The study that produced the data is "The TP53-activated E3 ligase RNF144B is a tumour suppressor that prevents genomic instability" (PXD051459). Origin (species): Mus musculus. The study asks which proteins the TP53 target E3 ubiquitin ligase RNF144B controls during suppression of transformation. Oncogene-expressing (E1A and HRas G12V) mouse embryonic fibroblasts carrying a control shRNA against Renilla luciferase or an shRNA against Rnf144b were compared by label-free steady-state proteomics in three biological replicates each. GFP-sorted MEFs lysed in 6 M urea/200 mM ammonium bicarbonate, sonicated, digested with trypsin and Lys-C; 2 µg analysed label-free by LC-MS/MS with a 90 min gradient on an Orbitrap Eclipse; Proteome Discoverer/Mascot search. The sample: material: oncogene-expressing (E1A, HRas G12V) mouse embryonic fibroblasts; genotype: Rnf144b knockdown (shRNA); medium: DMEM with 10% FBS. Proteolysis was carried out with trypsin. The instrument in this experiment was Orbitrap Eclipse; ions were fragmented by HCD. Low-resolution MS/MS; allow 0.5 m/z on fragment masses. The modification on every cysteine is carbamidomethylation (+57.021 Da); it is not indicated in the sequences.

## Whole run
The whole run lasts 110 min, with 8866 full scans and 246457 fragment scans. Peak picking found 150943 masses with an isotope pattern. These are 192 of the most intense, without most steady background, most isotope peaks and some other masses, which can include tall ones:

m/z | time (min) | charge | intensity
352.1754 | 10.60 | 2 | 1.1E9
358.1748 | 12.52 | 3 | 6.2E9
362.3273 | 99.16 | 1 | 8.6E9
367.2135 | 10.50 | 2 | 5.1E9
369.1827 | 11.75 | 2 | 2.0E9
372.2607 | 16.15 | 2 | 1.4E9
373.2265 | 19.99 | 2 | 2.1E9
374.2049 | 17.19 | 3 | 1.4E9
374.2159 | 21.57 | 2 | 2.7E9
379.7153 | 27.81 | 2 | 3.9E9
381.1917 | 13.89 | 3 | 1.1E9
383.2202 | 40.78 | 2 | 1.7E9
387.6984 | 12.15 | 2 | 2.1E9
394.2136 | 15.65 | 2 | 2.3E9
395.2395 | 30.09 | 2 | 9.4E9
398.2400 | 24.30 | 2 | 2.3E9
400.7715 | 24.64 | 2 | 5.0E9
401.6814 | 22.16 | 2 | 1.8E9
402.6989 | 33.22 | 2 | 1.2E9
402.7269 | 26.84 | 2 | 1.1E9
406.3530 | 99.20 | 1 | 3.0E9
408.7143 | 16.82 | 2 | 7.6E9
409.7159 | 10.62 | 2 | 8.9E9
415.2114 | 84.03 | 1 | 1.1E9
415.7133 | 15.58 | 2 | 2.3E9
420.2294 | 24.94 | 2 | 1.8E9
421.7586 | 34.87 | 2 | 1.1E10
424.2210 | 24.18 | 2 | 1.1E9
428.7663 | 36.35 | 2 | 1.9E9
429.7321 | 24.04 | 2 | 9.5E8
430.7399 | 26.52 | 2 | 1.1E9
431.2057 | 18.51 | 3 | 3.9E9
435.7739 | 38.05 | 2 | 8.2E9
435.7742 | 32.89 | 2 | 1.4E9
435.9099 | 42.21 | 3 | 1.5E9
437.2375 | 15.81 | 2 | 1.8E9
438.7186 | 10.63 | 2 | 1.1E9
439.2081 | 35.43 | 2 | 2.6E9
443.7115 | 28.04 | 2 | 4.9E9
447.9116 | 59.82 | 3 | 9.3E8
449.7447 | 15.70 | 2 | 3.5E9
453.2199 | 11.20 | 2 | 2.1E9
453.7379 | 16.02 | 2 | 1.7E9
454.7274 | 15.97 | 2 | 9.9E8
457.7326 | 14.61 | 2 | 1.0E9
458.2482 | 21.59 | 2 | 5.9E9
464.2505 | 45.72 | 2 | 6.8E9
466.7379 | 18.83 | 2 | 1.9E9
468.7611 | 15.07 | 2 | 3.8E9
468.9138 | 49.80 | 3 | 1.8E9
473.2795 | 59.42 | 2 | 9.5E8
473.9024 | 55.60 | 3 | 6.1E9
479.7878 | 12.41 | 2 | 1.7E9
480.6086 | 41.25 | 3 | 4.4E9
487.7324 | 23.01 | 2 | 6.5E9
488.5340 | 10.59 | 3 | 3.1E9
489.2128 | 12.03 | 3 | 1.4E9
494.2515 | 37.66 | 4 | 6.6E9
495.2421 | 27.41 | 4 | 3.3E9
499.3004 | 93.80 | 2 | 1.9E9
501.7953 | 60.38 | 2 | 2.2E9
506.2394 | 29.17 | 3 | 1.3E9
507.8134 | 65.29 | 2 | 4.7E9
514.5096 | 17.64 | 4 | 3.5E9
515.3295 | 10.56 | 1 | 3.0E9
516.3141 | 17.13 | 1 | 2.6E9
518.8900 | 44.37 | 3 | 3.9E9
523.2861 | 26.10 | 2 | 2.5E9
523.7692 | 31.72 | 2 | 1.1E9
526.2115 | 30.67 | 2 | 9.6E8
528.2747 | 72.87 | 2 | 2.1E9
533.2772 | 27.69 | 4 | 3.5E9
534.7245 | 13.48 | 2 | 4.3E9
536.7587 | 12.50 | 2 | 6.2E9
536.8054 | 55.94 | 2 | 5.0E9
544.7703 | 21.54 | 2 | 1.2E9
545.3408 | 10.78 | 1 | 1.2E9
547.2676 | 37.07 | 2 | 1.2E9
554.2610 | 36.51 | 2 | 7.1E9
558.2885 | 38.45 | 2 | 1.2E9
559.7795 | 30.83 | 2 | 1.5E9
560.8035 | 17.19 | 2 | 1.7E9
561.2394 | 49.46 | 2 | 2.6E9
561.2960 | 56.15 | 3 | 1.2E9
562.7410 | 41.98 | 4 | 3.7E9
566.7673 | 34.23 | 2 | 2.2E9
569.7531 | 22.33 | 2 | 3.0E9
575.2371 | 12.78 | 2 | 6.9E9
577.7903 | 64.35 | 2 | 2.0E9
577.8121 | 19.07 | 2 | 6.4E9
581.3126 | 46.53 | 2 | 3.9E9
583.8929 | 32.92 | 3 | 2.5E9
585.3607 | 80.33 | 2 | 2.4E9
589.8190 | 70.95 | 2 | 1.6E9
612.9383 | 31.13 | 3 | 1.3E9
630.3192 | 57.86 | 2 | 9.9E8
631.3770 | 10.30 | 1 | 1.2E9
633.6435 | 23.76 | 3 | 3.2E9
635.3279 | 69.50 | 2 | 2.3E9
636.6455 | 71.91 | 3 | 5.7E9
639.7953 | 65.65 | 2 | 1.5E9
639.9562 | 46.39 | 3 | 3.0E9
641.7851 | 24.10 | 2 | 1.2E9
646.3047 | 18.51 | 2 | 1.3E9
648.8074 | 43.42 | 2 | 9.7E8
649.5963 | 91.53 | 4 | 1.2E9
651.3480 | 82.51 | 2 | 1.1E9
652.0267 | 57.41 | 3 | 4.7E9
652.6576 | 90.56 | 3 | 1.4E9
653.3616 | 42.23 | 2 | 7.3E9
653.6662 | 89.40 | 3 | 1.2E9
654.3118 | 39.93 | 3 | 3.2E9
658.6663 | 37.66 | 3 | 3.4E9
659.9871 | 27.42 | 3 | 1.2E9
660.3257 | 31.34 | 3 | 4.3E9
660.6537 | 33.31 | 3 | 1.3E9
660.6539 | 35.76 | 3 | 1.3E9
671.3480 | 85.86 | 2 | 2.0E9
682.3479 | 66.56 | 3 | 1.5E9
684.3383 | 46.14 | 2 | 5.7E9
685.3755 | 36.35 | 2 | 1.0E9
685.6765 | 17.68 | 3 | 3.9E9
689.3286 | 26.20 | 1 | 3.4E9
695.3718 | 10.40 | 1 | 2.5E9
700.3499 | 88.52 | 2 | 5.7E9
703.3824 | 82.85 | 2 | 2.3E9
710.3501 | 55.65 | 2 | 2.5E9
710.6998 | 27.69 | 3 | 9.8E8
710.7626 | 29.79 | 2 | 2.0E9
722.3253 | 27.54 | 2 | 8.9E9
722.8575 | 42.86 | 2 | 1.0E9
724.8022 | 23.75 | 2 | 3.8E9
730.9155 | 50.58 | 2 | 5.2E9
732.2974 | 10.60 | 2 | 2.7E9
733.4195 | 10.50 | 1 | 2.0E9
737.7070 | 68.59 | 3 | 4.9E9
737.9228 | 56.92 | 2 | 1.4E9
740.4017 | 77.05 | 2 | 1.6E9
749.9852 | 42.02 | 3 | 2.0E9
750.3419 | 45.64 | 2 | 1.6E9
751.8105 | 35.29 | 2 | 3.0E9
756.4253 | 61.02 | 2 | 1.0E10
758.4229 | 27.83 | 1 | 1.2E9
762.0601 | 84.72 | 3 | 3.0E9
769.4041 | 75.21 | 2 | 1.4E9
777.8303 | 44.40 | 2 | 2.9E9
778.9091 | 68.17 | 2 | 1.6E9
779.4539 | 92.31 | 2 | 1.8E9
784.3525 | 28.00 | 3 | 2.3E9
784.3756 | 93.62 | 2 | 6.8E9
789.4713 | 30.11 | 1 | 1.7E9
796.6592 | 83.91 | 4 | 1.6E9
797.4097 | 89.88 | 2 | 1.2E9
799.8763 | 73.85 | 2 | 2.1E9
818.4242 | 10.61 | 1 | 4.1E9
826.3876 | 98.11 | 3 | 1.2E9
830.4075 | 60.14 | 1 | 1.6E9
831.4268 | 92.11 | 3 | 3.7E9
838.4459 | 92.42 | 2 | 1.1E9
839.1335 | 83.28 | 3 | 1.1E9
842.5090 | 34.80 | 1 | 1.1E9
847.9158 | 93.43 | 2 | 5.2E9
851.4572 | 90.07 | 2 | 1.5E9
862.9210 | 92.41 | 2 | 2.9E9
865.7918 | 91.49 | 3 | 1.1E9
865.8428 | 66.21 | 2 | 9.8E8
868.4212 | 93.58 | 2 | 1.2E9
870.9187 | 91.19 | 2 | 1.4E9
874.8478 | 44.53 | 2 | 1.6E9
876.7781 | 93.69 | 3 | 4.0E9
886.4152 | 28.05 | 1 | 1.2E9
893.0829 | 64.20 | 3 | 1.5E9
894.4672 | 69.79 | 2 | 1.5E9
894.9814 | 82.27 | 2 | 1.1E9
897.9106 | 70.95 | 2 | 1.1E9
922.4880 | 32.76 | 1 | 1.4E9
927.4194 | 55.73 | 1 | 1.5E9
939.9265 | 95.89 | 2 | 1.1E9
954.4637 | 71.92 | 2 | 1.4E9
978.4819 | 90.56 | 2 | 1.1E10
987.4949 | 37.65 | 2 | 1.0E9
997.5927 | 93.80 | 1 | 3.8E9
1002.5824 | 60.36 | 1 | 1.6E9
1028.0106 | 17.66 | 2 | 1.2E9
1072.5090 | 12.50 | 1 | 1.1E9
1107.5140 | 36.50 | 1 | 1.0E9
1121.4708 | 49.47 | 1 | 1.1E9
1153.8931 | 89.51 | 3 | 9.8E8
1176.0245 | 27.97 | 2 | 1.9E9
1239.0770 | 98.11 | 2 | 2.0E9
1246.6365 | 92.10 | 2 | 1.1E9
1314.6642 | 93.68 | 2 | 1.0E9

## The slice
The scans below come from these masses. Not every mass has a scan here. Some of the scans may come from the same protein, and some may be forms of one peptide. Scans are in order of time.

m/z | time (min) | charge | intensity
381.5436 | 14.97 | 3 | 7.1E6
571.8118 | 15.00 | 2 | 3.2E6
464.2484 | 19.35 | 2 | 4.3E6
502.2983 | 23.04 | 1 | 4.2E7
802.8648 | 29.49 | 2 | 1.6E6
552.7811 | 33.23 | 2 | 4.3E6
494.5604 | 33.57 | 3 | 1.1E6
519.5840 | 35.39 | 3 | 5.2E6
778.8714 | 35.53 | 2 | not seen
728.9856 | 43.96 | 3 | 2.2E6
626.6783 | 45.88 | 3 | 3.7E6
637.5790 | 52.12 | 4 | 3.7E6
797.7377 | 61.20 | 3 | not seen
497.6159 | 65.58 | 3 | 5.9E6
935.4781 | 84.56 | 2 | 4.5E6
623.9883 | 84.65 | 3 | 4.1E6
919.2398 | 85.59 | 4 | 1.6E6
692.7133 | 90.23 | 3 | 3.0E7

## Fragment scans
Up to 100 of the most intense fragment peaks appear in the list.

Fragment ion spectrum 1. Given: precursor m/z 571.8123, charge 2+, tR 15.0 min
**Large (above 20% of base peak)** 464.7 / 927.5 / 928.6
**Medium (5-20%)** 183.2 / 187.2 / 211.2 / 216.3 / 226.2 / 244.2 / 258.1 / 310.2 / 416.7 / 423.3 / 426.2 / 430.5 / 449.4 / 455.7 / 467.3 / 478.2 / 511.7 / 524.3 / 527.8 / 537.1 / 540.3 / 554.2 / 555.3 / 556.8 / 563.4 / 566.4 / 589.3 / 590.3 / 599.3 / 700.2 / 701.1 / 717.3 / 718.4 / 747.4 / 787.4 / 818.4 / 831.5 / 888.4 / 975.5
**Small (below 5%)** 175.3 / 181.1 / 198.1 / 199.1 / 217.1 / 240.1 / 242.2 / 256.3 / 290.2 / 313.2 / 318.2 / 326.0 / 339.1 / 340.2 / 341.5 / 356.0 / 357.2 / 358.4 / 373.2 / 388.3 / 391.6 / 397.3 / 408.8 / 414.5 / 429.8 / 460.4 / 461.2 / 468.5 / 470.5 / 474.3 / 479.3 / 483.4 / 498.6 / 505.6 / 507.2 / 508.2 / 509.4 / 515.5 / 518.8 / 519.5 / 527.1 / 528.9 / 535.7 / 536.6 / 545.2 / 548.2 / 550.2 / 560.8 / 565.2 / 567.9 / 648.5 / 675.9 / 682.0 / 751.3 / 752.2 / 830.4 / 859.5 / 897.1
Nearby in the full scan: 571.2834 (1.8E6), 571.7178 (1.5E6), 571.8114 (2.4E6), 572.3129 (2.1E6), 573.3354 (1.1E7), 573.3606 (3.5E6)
Proposed peptides: {"SKPLQEAVDR": 0.99}
Annotation: 464.7: y8^2, 927.5: y8, 216.3: b2, 717.3: y6, 554.2: b5, 426.2: b4, 589.3: y5, 198.1: b2-H2O, 290.2: y2, 313.2: b3, 460.4: y4, 830.4: y7

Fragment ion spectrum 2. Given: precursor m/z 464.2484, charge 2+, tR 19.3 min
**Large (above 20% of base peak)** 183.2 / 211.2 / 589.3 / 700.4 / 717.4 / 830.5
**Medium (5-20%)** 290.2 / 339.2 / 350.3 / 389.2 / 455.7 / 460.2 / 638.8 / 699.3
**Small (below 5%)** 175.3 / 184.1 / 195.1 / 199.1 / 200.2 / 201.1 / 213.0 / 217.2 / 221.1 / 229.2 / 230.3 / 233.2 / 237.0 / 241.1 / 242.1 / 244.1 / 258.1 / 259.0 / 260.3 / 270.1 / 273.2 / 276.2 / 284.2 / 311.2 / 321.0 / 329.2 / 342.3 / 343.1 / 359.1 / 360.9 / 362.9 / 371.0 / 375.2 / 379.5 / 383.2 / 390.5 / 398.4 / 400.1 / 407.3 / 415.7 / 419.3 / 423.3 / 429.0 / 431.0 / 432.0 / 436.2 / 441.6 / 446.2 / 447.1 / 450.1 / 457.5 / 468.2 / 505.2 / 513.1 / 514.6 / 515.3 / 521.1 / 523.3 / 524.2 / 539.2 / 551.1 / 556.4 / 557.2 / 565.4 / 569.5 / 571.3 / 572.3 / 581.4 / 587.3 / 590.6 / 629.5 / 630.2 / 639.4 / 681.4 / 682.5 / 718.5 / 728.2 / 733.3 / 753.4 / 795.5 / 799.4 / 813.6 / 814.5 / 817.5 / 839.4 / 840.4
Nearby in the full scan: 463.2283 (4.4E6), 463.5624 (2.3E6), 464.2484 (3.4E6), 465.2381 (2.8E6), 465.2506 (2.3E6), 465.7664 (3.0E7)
Relative to scan 1, the neutral mass is about 215.13 Da lighter. Recurring here: that scan's y2, y4, y5, y6 and y7. Moved by the same mass: scan 1's b4 to 211.2 (b2 here), b5 to 339.2 (b3 here).
Proposed peptides: {"PLQEAVDR": 0.99}
Annotation: 717.4: y6, 183.2: a2, 830.5: y7, 589.3: y5, 700.4: y6-NH3, 211.2: b2, 460.2: y4, 339.2: b3, 350.3: y6-H2O^2, 389.2: y3, 290.2: y2, 571.3: y5-H2O, 468.2: b4, 311.2: a3, 718.5: y6 M+1, 273.2: y2-NH3

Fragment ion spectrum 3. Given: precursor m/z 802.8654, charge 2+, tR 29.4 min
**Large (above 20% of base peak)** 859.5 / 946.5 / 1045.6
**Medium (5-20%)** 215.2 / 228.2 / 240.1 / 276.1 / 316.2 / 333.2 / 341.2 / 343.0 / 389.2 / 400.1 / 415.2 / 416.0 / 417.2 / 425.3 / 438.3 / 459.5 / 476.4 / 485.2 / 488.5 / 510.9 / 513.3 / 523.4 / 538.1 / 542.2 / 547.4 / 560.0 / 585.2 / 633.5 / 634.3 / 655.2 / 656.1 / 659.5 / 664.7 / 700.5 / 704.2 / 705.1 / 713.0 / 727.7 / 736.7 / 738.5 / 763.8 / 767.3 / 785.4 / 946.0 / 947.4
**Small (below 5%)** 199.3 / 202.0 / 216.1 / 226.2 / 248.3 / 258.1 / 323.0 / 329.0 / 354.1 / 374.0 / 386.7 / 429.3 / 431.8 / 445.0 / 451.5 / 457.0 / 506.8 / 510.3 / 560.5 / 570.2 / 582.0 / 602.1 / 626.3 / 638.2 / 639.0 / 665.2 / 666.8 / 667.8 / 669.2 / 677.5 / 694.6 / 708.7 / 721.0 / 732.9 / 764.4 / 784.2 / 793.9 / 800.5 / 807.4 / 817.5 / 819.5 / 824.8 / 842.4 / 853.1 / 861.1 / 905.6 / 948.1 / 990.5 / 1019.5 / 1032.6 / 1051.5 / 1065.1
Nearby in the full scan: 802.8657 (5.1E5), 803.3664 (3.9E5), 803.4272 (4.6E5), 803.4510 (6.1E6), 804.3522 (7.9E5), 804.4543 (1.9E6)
Proposed peptides: {"GAVDGCVSGPASAEAEK": 0.99}
Annotation: 946.5: y10, 1045.6: y11, 859.5: y9, 659.5: b7, 705.1: y7, 400.1: b5, 476.4: y4, 276.1: y2, 542.2: b6-H2O, 634.3: y6, 228.2: b3, 547.4: y5, 947.4: y10 M+1

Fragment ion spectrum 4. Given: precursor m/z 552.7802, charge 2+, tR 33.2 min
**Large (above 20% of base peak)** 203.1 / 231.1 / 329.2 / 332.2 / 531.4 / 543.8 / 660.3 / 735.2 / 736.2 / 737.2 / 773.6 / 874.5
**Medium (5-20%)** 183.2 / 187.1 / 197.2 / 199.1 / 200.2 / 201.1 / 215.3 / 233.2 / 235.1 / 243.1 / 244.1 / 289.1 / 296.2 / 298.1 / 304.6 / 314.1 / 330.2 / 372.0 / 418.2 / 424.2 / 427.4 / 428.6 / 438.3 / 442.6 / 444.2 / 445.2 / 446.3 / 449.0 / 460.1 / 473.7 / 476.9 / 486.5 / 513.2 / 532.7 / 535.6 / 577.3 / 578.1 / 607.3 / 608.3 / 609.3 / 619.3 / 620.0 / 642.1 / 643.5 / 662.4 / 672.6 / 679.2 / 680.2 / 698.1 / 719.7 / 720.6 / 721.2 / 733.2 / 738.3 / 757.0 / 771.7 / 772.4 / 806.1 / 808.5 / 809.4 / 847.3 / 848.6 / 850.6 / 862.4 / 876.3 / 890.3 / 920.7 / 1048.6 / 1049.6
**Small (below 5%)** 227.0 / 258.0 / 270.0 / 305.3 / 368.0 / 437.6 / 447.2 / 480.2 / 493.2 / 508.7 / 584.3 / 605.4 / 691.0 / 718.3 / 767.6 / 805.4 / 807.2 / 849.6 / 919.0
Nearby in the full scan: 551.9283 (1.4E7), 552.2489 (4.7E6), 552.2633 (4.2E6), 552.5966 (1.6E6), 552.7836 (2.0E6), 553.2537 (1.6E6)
Proposed peptides: {"TETLELENR": 0.99}
Annotation: 874.5: y7, 660.3: y5, 203.1: a2, 773.6: y6, 231.1: b2, 531.4: y4, 543.8: precursor-H2O^2, 332.2: b3, 418.2: y3, 289.1: y2, 314.1: b3-H2O, 445.2: b4

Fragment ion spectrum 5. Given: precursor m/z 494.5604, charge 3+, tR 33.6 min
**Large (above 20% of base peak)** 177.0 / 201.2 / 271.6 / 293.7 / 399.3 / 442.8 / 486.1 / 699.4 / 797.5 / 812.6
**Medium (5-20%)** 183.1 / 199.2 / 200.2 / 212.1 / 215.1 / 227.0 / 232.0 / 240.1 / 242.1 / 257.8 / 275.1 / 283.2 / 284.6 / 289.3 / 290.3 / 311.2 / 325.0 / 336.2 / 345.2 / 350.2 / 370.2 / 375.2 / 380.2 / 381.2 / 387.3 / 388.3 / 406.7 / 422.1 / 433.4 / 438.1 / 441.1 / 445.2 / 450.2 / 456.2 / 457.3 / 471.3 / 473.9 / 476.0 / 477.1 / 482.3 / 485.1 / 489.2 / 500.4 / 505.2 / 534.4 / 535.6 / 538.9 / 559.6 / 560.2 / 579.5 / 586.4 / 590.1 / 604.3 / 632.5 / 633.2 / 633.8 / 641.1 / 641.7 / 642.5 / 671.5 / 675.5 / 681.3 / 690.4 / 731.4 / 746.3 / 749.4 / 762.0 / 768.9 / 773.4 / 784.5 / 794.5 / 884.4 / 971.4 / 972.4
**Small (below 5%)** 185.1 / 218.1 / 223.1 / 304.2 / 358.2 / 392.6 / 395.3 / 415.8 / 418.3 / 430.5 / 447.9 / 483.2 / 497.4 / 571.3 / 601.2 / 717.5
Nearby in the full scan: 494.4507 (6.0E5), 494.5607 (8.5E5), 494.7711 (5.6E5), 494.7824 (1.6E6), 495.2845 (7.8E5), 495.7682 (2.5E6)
Proposed peptides: {"SIYFSSPEDHSGR": 0.99}
Annotation: 486.1: y9^2, 399.3: y7^2, 797.5: y7, 442.8: y8^2, 201.2: b2, 971.4: y9, 336.2: a3, 641.7: y11^2, 456.2: y4 or b8^2, 232.0: y2, 972.4: y9 M+1, 884.4: y8, 571.3: y5

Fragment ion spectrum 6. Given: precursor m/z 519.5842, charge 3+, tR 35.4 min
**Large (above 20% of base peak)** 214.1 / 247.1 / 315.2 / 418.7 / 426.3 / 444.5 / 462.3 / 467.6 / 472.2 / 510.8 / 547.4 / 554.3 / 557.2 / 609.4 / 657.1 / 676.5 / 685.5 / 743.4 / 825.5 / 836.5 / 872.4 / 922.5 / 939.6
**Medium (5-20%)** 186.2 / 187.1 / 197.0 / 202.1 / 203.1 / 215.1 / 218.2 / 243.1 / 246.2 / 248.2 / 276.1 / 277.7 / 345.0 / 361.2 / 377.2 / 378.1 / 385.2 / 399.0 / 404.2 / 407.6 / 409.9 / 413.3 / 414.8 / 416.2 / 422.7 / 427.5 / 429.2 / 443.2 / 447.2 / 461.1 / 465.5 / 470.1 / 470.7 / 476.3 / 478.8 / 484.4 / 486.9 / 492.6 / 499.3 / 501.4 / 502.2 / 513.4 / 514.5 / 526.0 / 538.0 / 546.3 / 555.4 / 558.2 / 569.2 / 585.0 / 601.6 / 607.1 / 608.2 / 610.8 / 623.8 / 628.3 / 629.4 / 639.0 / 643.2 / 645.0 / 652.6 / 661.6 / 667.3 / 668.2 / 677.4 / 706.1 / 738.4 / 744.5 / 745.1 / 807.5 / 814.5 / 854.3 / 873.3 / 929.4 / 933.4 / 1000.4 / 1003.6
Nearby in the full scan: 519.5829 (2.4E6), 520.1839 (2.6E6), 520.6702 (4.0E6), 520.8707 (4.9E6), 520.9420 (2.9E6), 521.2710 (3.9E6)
Proposed peptides: {"RGPDQMEDALEPAK": 0.99}
Annotation: 554.3: b5, 315.2: y3, 743.4: y7, 426.3: b4, 214.1: b2, 872.4: y8, 628.3: y6, 555.4: b5 M+1, 502.2: y9^2, 465.5: b8^2, 929.4: b8, 873.3: y8 M+1, 1000.4: b9, 623.8: y11^2, 218.2: y2, 814.5: b7, 744.5: y7 M+1, 277.7: b5^2, 629.4: y6 M+1, 706.1: b13^2, 186.2: a2, 1003.6: y9

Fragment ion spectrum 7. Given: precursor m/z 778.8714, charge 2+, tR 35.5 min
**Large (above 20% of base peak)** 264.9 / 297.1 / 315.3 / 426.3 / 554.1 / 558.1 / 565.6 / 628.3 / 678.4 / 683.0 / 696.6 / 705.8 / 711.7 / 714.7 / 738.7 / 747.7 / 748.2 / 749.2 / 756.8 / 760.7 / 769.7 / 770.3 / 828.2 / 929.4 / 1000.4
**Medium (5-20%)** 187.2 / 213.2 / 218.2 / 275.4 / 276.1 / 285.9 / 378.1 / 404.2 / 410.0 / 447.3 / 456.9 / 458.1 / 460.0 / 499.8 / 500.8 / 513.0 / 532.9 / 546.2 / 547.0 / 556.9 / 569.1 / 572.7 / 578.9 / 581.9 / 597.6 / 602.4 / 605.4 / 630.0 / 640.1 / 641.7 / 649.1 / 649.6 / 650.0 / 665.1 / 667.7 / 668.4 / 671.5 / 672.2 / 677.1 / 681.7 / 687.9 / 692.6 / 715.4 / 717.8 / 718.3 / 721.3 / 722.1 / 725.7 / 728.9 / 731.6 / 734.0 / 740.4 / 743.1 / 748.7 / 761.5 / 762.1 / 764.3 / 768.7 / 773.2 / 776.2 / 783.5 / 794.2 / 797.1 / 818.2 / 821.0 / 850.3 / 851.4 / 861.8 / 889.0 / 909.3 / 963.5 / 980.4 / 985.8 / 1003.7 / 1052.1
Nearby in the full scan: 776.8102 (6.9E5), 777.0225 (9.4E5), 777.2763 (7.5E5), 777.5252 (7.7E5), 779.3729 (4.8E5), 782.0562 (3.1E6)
Same neutral mass as scan 6, in a different charge state and at about the same time. The peaks in common include that scan's b4, b8, b9, y2, y3 and y6.
Proposed peptides: {"RGPDQMEDALEPAK": 0.99}
Annotation: 315.3: y3, 929.4: b8, 770.3: precursor-H2O^2, 426.3: b4, 628.3: y6, 297.1: y3-H2O, 1000.4: b9, 668.4: b6-NH3, 218.2: y2

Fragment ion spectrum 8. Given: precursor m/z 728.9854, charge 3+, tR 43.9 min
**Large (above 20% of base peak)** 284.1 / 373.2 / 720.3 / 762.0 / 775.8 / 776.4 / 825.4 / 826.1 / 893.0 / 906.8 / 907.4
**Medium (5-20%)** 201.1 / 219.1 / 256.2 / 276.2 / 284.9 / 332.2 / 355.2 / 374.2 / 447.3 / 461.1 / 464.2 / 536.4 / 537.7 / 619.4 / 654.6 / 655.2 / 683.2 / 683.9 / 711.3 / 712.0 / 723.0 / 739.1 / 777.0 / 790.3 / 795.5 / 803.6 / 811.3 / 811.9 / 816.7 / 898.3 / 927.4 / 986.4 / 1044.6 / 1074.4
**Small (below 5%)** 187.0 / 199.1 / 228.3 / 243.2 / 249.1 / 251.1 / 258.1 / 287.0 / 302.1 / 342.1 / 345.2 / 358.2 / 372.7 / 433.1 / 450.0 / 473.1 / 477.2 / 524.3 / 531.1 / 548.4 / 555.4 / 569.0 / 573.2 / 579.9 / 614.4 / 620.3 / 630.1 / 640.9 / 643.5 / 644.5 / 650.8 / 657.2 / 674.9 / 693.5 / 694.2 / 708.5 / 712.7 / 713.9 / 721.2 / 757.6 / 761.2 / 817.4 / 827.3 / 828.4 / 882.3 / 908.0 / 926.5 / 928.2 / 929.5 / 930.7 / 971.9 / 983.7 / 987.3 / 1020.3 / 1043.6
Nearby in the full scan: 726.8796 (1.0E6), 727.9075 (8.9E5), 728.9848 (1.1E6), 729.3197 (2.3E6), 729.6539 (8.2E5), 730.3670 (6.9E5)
Proposed peptides: {"TRENECHFYAGGQVYPGEA": 0.99}
Annotation: 825.4: b14^2, 775.8: b13^2, 373.2: y4, 906.8: b15^2, 537.7: b8^2, 712.0: b12^2, 816.7: b14-H2O^2, 654.6: b10^2, 201.1: y2-H2O, 374.2: y4 M+1, 619.4: b9^2, 536.4: y5, 1074.4: b8, 927.4: b7, 790.3: b6, 276.2: y3, 219.1: y2, 928.2: b7 M+1

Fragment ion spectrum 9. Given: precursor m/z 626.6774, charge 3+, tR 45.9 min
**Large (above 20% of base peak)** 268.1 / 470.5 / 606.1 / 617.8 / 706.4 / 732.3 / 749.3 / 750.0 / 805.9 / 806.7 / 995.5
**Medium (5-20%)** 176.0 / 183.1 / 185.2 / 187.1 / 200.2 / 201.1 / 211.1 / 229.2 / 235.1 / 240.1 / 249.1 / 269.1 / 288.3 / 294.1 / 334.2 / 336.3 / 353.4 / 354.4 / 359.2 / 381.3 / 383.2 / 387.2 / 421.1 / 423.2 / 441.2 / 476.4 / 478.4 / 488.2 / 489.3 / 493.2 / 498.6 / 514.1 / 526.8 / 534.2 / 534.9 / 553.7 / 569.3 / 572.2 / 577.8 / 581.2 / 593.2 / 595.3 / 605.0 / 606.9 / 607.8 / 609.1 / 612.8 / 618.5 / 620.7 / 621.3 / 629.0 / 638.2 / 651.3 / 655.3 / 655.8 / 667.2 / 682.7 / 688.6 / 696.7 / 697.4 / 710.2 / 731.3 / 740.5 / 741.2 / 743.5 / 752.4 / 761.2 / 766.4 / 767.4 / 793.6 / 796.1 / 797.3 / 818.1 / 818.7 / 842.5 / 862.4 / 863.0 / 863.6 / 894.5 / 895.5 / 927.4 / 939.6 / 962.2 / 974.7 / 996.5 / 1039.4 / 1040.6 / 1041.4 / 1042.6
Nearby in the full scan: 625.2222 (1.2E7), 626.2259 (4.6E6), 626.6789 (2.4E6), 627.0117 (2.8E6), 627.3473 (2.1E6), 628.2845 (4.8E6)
Proposed peptides: {"GPLLSTVSQTQGHNAVLR": 0.99}
Annotation: 268.1: b3, 706.4: y13^2, 749.3: y14^2, 606.1: y11^2, 805.9: y15^2, 995.5: y9, 766.4: y7, 655.3: y12^2, 996.5: y9 M+1, 288.3: y2, 240.1: a3, 572.2: y5, 441.2: y4-NH3, 894.5: y8, 381.3: b4, 796.1: b16^2, 498.6: y9^2, 862.4: y16^2, 895.5: y8 M+1, 569.3: b6, 387.2: y3

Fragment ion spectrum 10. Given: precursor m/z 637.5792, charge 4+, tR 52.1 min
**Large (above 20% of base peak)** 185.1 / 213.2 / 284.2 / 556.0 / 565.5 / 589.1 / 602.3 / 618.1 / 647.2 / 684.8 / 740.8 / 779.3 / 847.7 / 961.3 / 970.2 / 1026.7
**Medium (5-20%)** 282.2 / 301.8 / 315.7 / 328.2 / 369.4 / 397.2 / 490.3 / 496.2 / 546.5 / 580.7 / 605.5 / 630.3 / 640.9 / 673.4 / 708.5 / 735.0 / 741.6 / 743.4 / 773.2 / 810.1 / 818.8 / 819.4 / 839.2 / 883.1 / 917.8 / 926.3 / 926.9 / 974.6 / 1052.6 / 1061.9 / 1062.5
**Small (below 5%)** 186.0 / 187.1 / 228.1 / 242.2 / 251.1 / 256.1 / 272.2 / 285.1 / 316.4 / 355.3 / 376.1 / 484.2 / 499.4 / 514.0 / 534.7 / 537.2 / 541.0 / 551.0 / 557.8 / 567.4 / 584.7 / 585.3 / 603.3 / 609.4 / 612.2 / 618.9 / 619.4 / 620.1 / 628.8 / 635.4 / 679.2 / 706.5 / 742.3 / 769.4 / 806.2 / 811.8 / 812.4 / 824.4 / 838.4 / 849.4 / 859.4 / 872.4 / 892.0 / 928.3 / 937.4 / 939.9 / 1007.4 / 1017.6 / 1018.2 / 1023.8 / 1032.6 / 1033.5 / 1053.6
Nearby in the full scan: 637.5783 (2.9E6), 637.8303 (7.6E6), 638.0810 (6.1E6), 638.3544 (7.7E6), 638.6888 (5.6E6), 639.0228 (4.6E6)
Proposed peptides: {"IVDPAISSAGPAGSYRPYDEGLRR": 0.99}
Annotation: 647.2: y18^3, 740.8: y21^3, 970.2: y18^2, 779.3: y22^3, 185.1: a2, 847.7: y15^2, 684.8: y19^3 or b15-H2O^2, 565.5: y15^3, 618.1: y17^3, 1026.7: y19^2, 589.1: y16^3, 961.3: y18-H2O^2, 213.2: b2, 315.7: y5^2, 883.1: y16^2, 735.0: y12^2, 546.5: y14^3, 708.5: y20^3, 926.9: y17^2, 819.4: y14^2, 328.2: b3, 397.2: a4, 1052.6: b21^2, 630.3: y5, 496.2: b5, 609.4: b6

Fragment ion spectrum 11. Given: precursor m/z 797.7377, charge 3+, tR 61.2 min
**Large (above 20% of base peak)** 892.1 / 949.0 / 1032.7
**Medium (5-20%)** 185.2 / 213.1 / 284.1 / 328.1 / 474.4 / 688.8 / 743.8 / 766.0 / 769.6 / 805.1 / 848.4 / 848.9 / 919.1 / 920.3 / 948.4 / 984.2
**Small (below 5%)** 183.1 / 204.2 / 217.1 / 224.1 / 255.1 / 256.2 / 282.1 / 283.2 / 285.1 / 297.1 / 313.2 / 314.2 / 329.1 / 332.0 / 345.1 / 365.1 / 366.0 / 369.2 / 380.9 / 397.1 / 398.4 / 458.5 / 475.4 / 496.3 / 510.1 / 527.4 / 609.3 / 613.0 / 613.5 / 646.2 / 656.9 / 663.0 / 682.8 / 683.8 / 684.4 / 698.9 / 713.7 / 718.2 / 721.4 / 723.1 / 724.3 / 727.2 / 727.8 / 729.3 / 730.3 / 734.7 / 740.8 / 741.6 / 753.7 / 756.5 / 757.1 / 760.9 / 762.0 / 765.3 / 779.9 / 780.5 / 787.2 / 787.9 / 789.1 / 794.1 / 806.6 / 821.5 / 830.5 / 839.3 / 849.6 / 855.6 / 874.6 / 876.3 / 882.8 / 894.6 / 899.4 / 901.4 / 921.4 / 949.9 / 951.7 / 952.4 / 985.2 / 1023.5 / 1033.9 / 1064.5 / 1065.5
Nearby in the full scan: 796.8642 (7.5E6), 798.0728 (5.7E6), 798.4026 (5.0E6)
Compared with scan 10, the neutral mass is about 156.10 Da lighter. The peaks in common include that scan's b2, b5 and b6. Moved by the same mass, divided by the ion's charge: that scan's y5 to 474.4 (y4 here), y15^2 to 769.6 (y14^2 here), y16^2 to 805.1 (y15^2 here), y17^2 to 848.4 (y16^2 here), y18^2 to 892.1 (y17^2 here).
Proposed peptides: {"IVDPAISSAGPAGSYRPYDEGLR": 0.99}
Annotation: 892.1: y17^2, 1032.7: y20^2, 769.6: y14^2, 948.4: y18^2, 688.8: y20^3, 984.2: y19^2, 805.1: y15^2, 185.2: a2, 848.4: y16^2, 213.1: b2, 474.4: y4, 496.3: b5, 740.8: y13^2, 609.3: b6, 345.1: y3, 475.4: y4 M+1

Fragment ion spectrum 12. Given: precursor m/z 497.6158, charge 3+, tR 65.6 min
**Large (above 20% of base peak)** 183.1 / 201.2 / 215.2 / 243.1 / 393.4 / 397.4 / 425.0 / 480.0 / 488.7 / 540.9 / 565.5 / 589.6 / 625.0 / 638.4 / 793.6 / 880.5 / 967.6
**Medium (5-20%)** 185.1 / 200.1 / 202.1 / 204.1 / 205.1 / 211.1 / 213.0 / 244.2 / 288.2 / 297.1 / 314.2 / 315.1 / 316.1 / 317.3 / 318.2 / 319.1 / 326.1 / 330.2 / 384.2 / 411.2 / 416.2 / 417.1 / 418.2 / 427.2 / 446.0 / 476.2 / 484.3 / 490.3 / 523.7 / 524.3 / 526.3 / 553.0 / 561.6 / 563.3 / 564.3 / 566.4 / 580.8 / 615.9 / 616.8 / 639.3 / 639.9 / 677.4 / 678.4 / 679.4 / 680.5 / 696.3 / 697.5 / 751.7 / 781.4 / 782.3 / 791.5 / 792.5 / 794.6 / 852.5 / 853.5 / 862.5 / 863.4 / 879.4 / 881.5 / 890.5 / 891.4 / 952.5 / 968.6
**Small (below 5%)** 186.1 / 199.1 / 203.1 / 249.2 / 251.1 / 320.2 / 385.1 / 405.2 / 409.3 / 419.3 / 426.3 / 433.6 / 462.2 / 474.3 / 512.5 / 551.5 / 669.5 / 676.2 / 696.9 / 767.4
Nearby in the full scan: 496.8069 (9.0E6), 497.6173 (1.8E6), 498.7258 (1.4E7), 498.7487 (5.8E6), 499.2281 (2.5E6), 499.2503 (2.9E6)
Proposed peptides: {"LEAPLDTINVHLR": 0.99}
Annotation: 589.6: y10^2, 243.1: b2, 215.2: a2, 625.0: y11^2, 967.6: y8, 638.4: y5, 393.4: y10^3, 540.9: y9^2, 484.3: y8^2 or b9^2, 852.5: y7, 968.6: y8 M+1, 524.3: y4 or b5, 427.2: b8^2 or y7^2, 314.2: b3, 411.2: b4, 288.2: y2

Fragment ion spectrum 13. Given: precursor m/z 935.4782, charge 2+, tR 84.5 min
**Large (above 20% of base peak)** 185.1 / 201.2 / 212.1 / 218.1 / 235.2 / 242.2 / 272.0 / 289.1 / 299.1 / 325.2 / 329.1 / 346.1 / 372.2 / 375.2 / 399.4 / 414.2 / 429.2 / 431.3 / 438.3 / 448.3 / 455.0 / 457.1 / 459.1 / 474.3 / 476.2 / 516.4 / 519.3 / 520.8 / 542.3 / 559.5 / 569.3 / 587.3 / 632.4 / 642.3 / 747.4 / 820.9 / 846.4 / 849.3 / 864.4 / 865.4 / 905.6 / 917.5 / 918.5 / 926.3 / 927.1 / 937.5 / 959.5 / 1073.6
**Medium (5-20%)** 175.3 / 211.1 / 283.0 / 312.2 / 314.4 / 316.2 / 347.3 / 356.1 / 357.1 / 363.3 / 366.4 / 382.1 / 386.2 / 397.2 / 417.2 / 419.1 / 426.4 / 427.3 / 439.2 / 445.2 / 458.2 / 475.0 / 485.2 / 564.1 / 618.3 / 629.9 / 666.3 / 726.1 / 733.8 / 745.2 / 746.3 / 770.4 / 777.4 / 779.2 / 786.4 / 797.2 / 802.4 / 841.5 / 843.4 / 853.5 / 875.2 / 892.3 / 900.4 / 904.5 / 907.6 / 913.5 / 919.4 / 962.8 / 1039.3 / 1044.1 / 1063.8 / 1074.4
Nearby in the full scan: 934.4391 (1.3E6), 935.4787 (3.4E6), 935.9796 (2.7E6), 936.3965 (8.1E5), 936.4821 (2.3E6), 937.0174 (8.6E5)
Proposed peptides: {"GLQCGAPLNLVDLAGSER": 0.99}
Annotation: 632.4: y6, 1073.6: y10, 747.4: y7, 587.3: b6, 519.3: y5, 448.3: y4, 846.4: y8, 459.1: b4, 959.5: y9, 642.3: y12^2, 299.1: b3, 569.3: b6-H2O, 666.3: b7-H2O, 786.4: y15^2, 1074.4: y10 M+1

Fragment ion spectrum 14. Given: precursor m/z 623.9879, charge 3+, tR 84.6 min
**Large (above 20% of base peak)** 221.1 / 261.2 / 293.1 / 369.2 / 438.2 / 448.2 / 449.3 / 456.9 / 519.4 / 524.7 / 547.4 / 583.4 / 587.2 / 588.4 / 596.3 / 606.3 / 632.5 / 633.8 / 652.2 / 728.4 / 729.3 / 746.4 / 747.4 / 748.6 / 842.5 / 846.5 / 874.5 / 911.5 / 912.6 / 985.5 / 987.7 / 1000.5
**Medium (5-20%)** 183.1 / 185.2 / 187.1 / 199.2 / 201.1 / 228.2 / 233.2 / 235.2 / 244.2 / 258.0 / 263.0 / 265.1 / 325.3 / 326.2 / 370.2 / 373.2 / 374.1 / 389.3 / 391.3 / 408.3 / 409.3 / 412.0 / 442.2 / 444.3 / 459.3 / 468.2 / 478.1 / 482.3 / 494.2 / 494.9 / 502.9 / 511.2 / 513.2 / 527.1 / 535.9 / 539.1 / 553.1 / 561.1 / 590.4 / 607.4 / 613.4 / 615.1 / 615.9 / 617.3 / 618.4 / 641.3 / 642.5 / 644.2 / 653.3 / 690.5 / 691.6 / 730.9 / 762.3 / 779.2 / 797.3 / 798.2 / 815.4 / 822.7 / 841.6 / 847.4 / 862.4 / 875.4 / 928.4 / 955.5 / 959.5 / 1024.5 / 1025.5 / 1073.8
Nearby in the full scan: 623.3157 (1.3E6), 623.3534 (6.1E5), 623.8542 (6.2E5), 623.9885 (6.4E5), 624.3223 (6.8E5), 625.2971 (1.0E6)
Same neutral mass as scan 13, at another charge and at about the same time. The peaks in common include that scan's b4, y4, y5, y7, y8 and y9.
Proposed peptides: {"GLQCGAPLNLVDLAGSER": 0.99}
Annotation: 747.4: y7, 519.4: y5, 448.2: y4, 846.5: y8, 729.3: y7-H2O, 911.5: b9, 449.3: y4 M+1, 847.4: y8 M+1, 459.3: b4, 373.2: y3-H2O, 1024.5: b10, 442.2: b4-NH3, 959.5: y9

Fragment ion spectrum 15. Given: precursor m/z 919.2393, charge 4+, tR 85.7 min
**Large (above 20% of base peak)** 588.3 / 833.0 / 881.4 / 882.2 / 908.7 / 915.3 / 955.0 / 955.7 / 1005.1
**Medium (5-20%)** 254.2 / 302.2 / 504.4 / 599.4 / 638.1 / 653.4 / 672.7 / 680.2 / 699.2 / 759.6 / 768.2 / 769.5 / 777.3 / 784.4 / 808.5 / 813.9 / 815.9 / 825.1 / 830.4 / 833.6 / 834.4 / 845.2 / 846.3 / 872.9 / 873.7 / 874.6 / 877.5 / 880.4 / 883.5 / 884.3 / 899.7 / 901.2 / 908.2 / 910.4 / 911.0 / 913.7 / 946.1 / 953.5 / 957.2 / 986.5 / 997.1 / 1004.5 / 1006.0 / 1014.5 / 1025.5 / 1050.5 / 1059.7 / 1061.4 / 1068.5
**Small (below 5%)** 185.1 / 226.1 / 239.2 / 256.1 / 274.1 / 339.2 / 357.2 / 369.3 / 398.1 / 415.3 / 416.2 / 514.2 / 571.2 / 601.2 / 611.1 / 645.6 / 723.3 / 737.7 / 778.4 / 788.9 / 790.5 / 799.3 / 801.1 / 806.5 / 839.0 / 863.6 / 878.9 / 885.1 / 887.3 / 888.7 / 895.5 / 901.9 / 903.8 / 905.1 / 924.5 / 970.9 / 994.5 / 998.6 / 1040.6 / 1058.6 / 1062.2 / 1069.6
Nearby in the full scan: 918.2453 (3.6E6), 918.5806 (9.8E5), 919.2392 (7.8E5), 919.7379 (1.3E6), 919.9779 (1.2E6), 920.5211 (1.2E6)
Proposed peptides: {"VRPVLEGESTPSPGFLVFPPGPAGPSDRPTGLSLSR": 0.90}
Annotation: 881.4: y18^2, 588.3: y18^3, 955.0: y19^2, 833.0: y17^2, 1004.5: y20^2, 1068.5: b10, 872.9: y18-NH3^2 or y18-H2O^2, 1061.4: y21^2, 883.5: b17^2, 830.4: y8, 957.2: b18^2, 784.4: y16^2, 808.5: y24^3, 880.4: b8, 986.5: y9, 256.1: b2, 1069.6: b10 M+1

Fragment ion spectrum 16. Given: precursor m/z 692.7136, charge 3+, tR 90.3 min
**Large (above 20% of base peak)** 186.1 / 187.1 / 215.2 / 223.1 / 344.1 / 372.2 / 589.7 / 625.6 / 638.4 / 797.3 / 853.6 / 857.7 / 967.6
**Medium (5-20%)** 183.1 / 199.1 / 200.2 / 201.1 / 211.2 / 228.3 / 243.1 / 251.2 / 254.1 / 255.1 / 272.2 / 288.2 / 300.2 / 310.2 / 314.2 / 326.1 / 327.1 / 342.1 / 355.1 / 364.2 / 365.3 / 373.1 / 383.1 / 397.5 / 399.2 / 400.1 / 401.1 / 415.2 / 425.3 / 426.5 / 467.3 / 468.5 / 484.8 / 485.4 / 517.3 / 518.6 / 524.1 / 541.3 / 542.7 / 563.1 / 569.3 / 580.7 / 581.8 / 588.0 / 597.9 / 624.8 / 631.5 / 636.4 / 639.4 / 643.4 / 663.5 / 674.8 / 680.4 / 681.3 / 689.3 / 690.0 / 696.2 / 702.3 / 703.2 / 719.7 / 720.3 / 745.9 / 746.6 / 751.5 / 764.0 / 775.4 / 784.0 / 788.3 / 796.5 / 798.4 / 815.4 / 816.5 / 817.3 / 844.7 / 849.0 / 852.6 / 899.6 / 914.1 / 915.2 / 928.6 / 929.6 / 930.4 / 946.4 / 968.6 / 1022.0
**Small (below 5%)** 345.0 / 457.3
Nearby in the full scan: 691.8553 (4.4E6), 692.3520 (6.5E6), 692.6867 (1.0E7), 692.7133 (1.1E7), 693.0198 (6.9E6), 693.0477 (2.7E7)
Against scan 12, the neutral mass is about 585.29 Da heavier. Recurring here: that scan's y2, y5, y7, y8, y10^2 and y11^2. Moved by the same mass: that scan's b3 to 899.6 (b8 here).
Proposed peptides: {"GQWLTLEAPLDTINVHLR": 0.99}
Annotation: 589.7: y10^2, 186.1: b2, 638.4: y5, 967.6: y8, 372.2: b3, 344.1: a3, 852.6: y7, 425.3: y3, 624.8: y11^2, 968.6: y8 M+1, 639.4: y5 M+1, 663.5: b12^2, 751.5: y6, 288.2: y2, 796.5: y14^2, 355.1: b3-NH3, 373.1: b3 M+1, 745.9: y13^2, 467.3: b4-H2O, 899.6: b8

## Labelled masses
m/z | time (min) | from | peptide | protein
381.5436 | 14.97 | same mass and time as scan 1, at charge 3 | SKPLQEAVDR | Nob1
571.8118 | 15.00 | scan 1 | SKPLQEAVDR | Nob1
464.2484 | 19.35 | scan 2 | PLQEAVDR | Nob1
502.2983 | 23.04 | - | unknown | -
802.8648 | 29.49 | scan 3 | GAVDGCVSGPASAEAEK | Synrg
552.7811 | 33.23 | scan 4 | TETLELENR | Kifc1 (or a close relative)
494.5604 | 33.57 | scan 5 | SIYFSSPEDHSGR | Mpg
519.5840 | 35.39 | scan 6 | RGPDQMEDALEPAK | Kifc1
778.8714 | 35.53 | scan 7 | RGPDQMEDALEPAK | Kifc1
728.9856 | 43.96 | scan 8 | TRENECHFYAGGQVYPGEA | Prdx4
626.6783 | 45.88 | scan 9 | GPLLSTVSQTQGHNAVLR | a variant or close relative of Kifc1
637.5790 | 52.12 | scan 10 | IVDPAISSAGPAGSYRPYDEGLRR | Gaa
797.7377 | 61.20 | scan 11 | IVDPAISSAGPAGSYRPYDEGLR | Gaa
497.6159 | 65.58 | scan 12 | LEAPLDTINVHLR | Gaa
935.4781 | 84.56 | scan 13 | GLQCGAPLNLVDLAGSER | Kifc1
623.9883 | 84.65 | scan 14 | GLQCGAPLNLVDLAGSER | Kifc1
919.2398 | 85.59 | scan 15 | VRPVLEGESTPSPGFLVFPPGPAGPSDRPTGLSLSR | a variant or close relative of Kifc1
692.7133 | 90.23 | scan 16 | GQWLTLEAPLDTINVHLR | Gaa

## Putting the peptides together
- Scans 1 and 2: 2 peptides of RNA-binding protein NOB1 (Nob1, Q8BW10). These scans cover residues 134-143 of its 403 residues.
- Scans 4, 6, 7, 9, 13, 14 and 15: 5 peptides of Kinesin-like protein KIFC1 (Kifc1, Q9QWT9) or of its close relatives.
- Scans 10, 11, 12 and 16: 4 peptides of Lysosomal alpha-glucosidase (Gaa, P70699). These scans cover residues 441-464 and 803-820 of its 953 residues.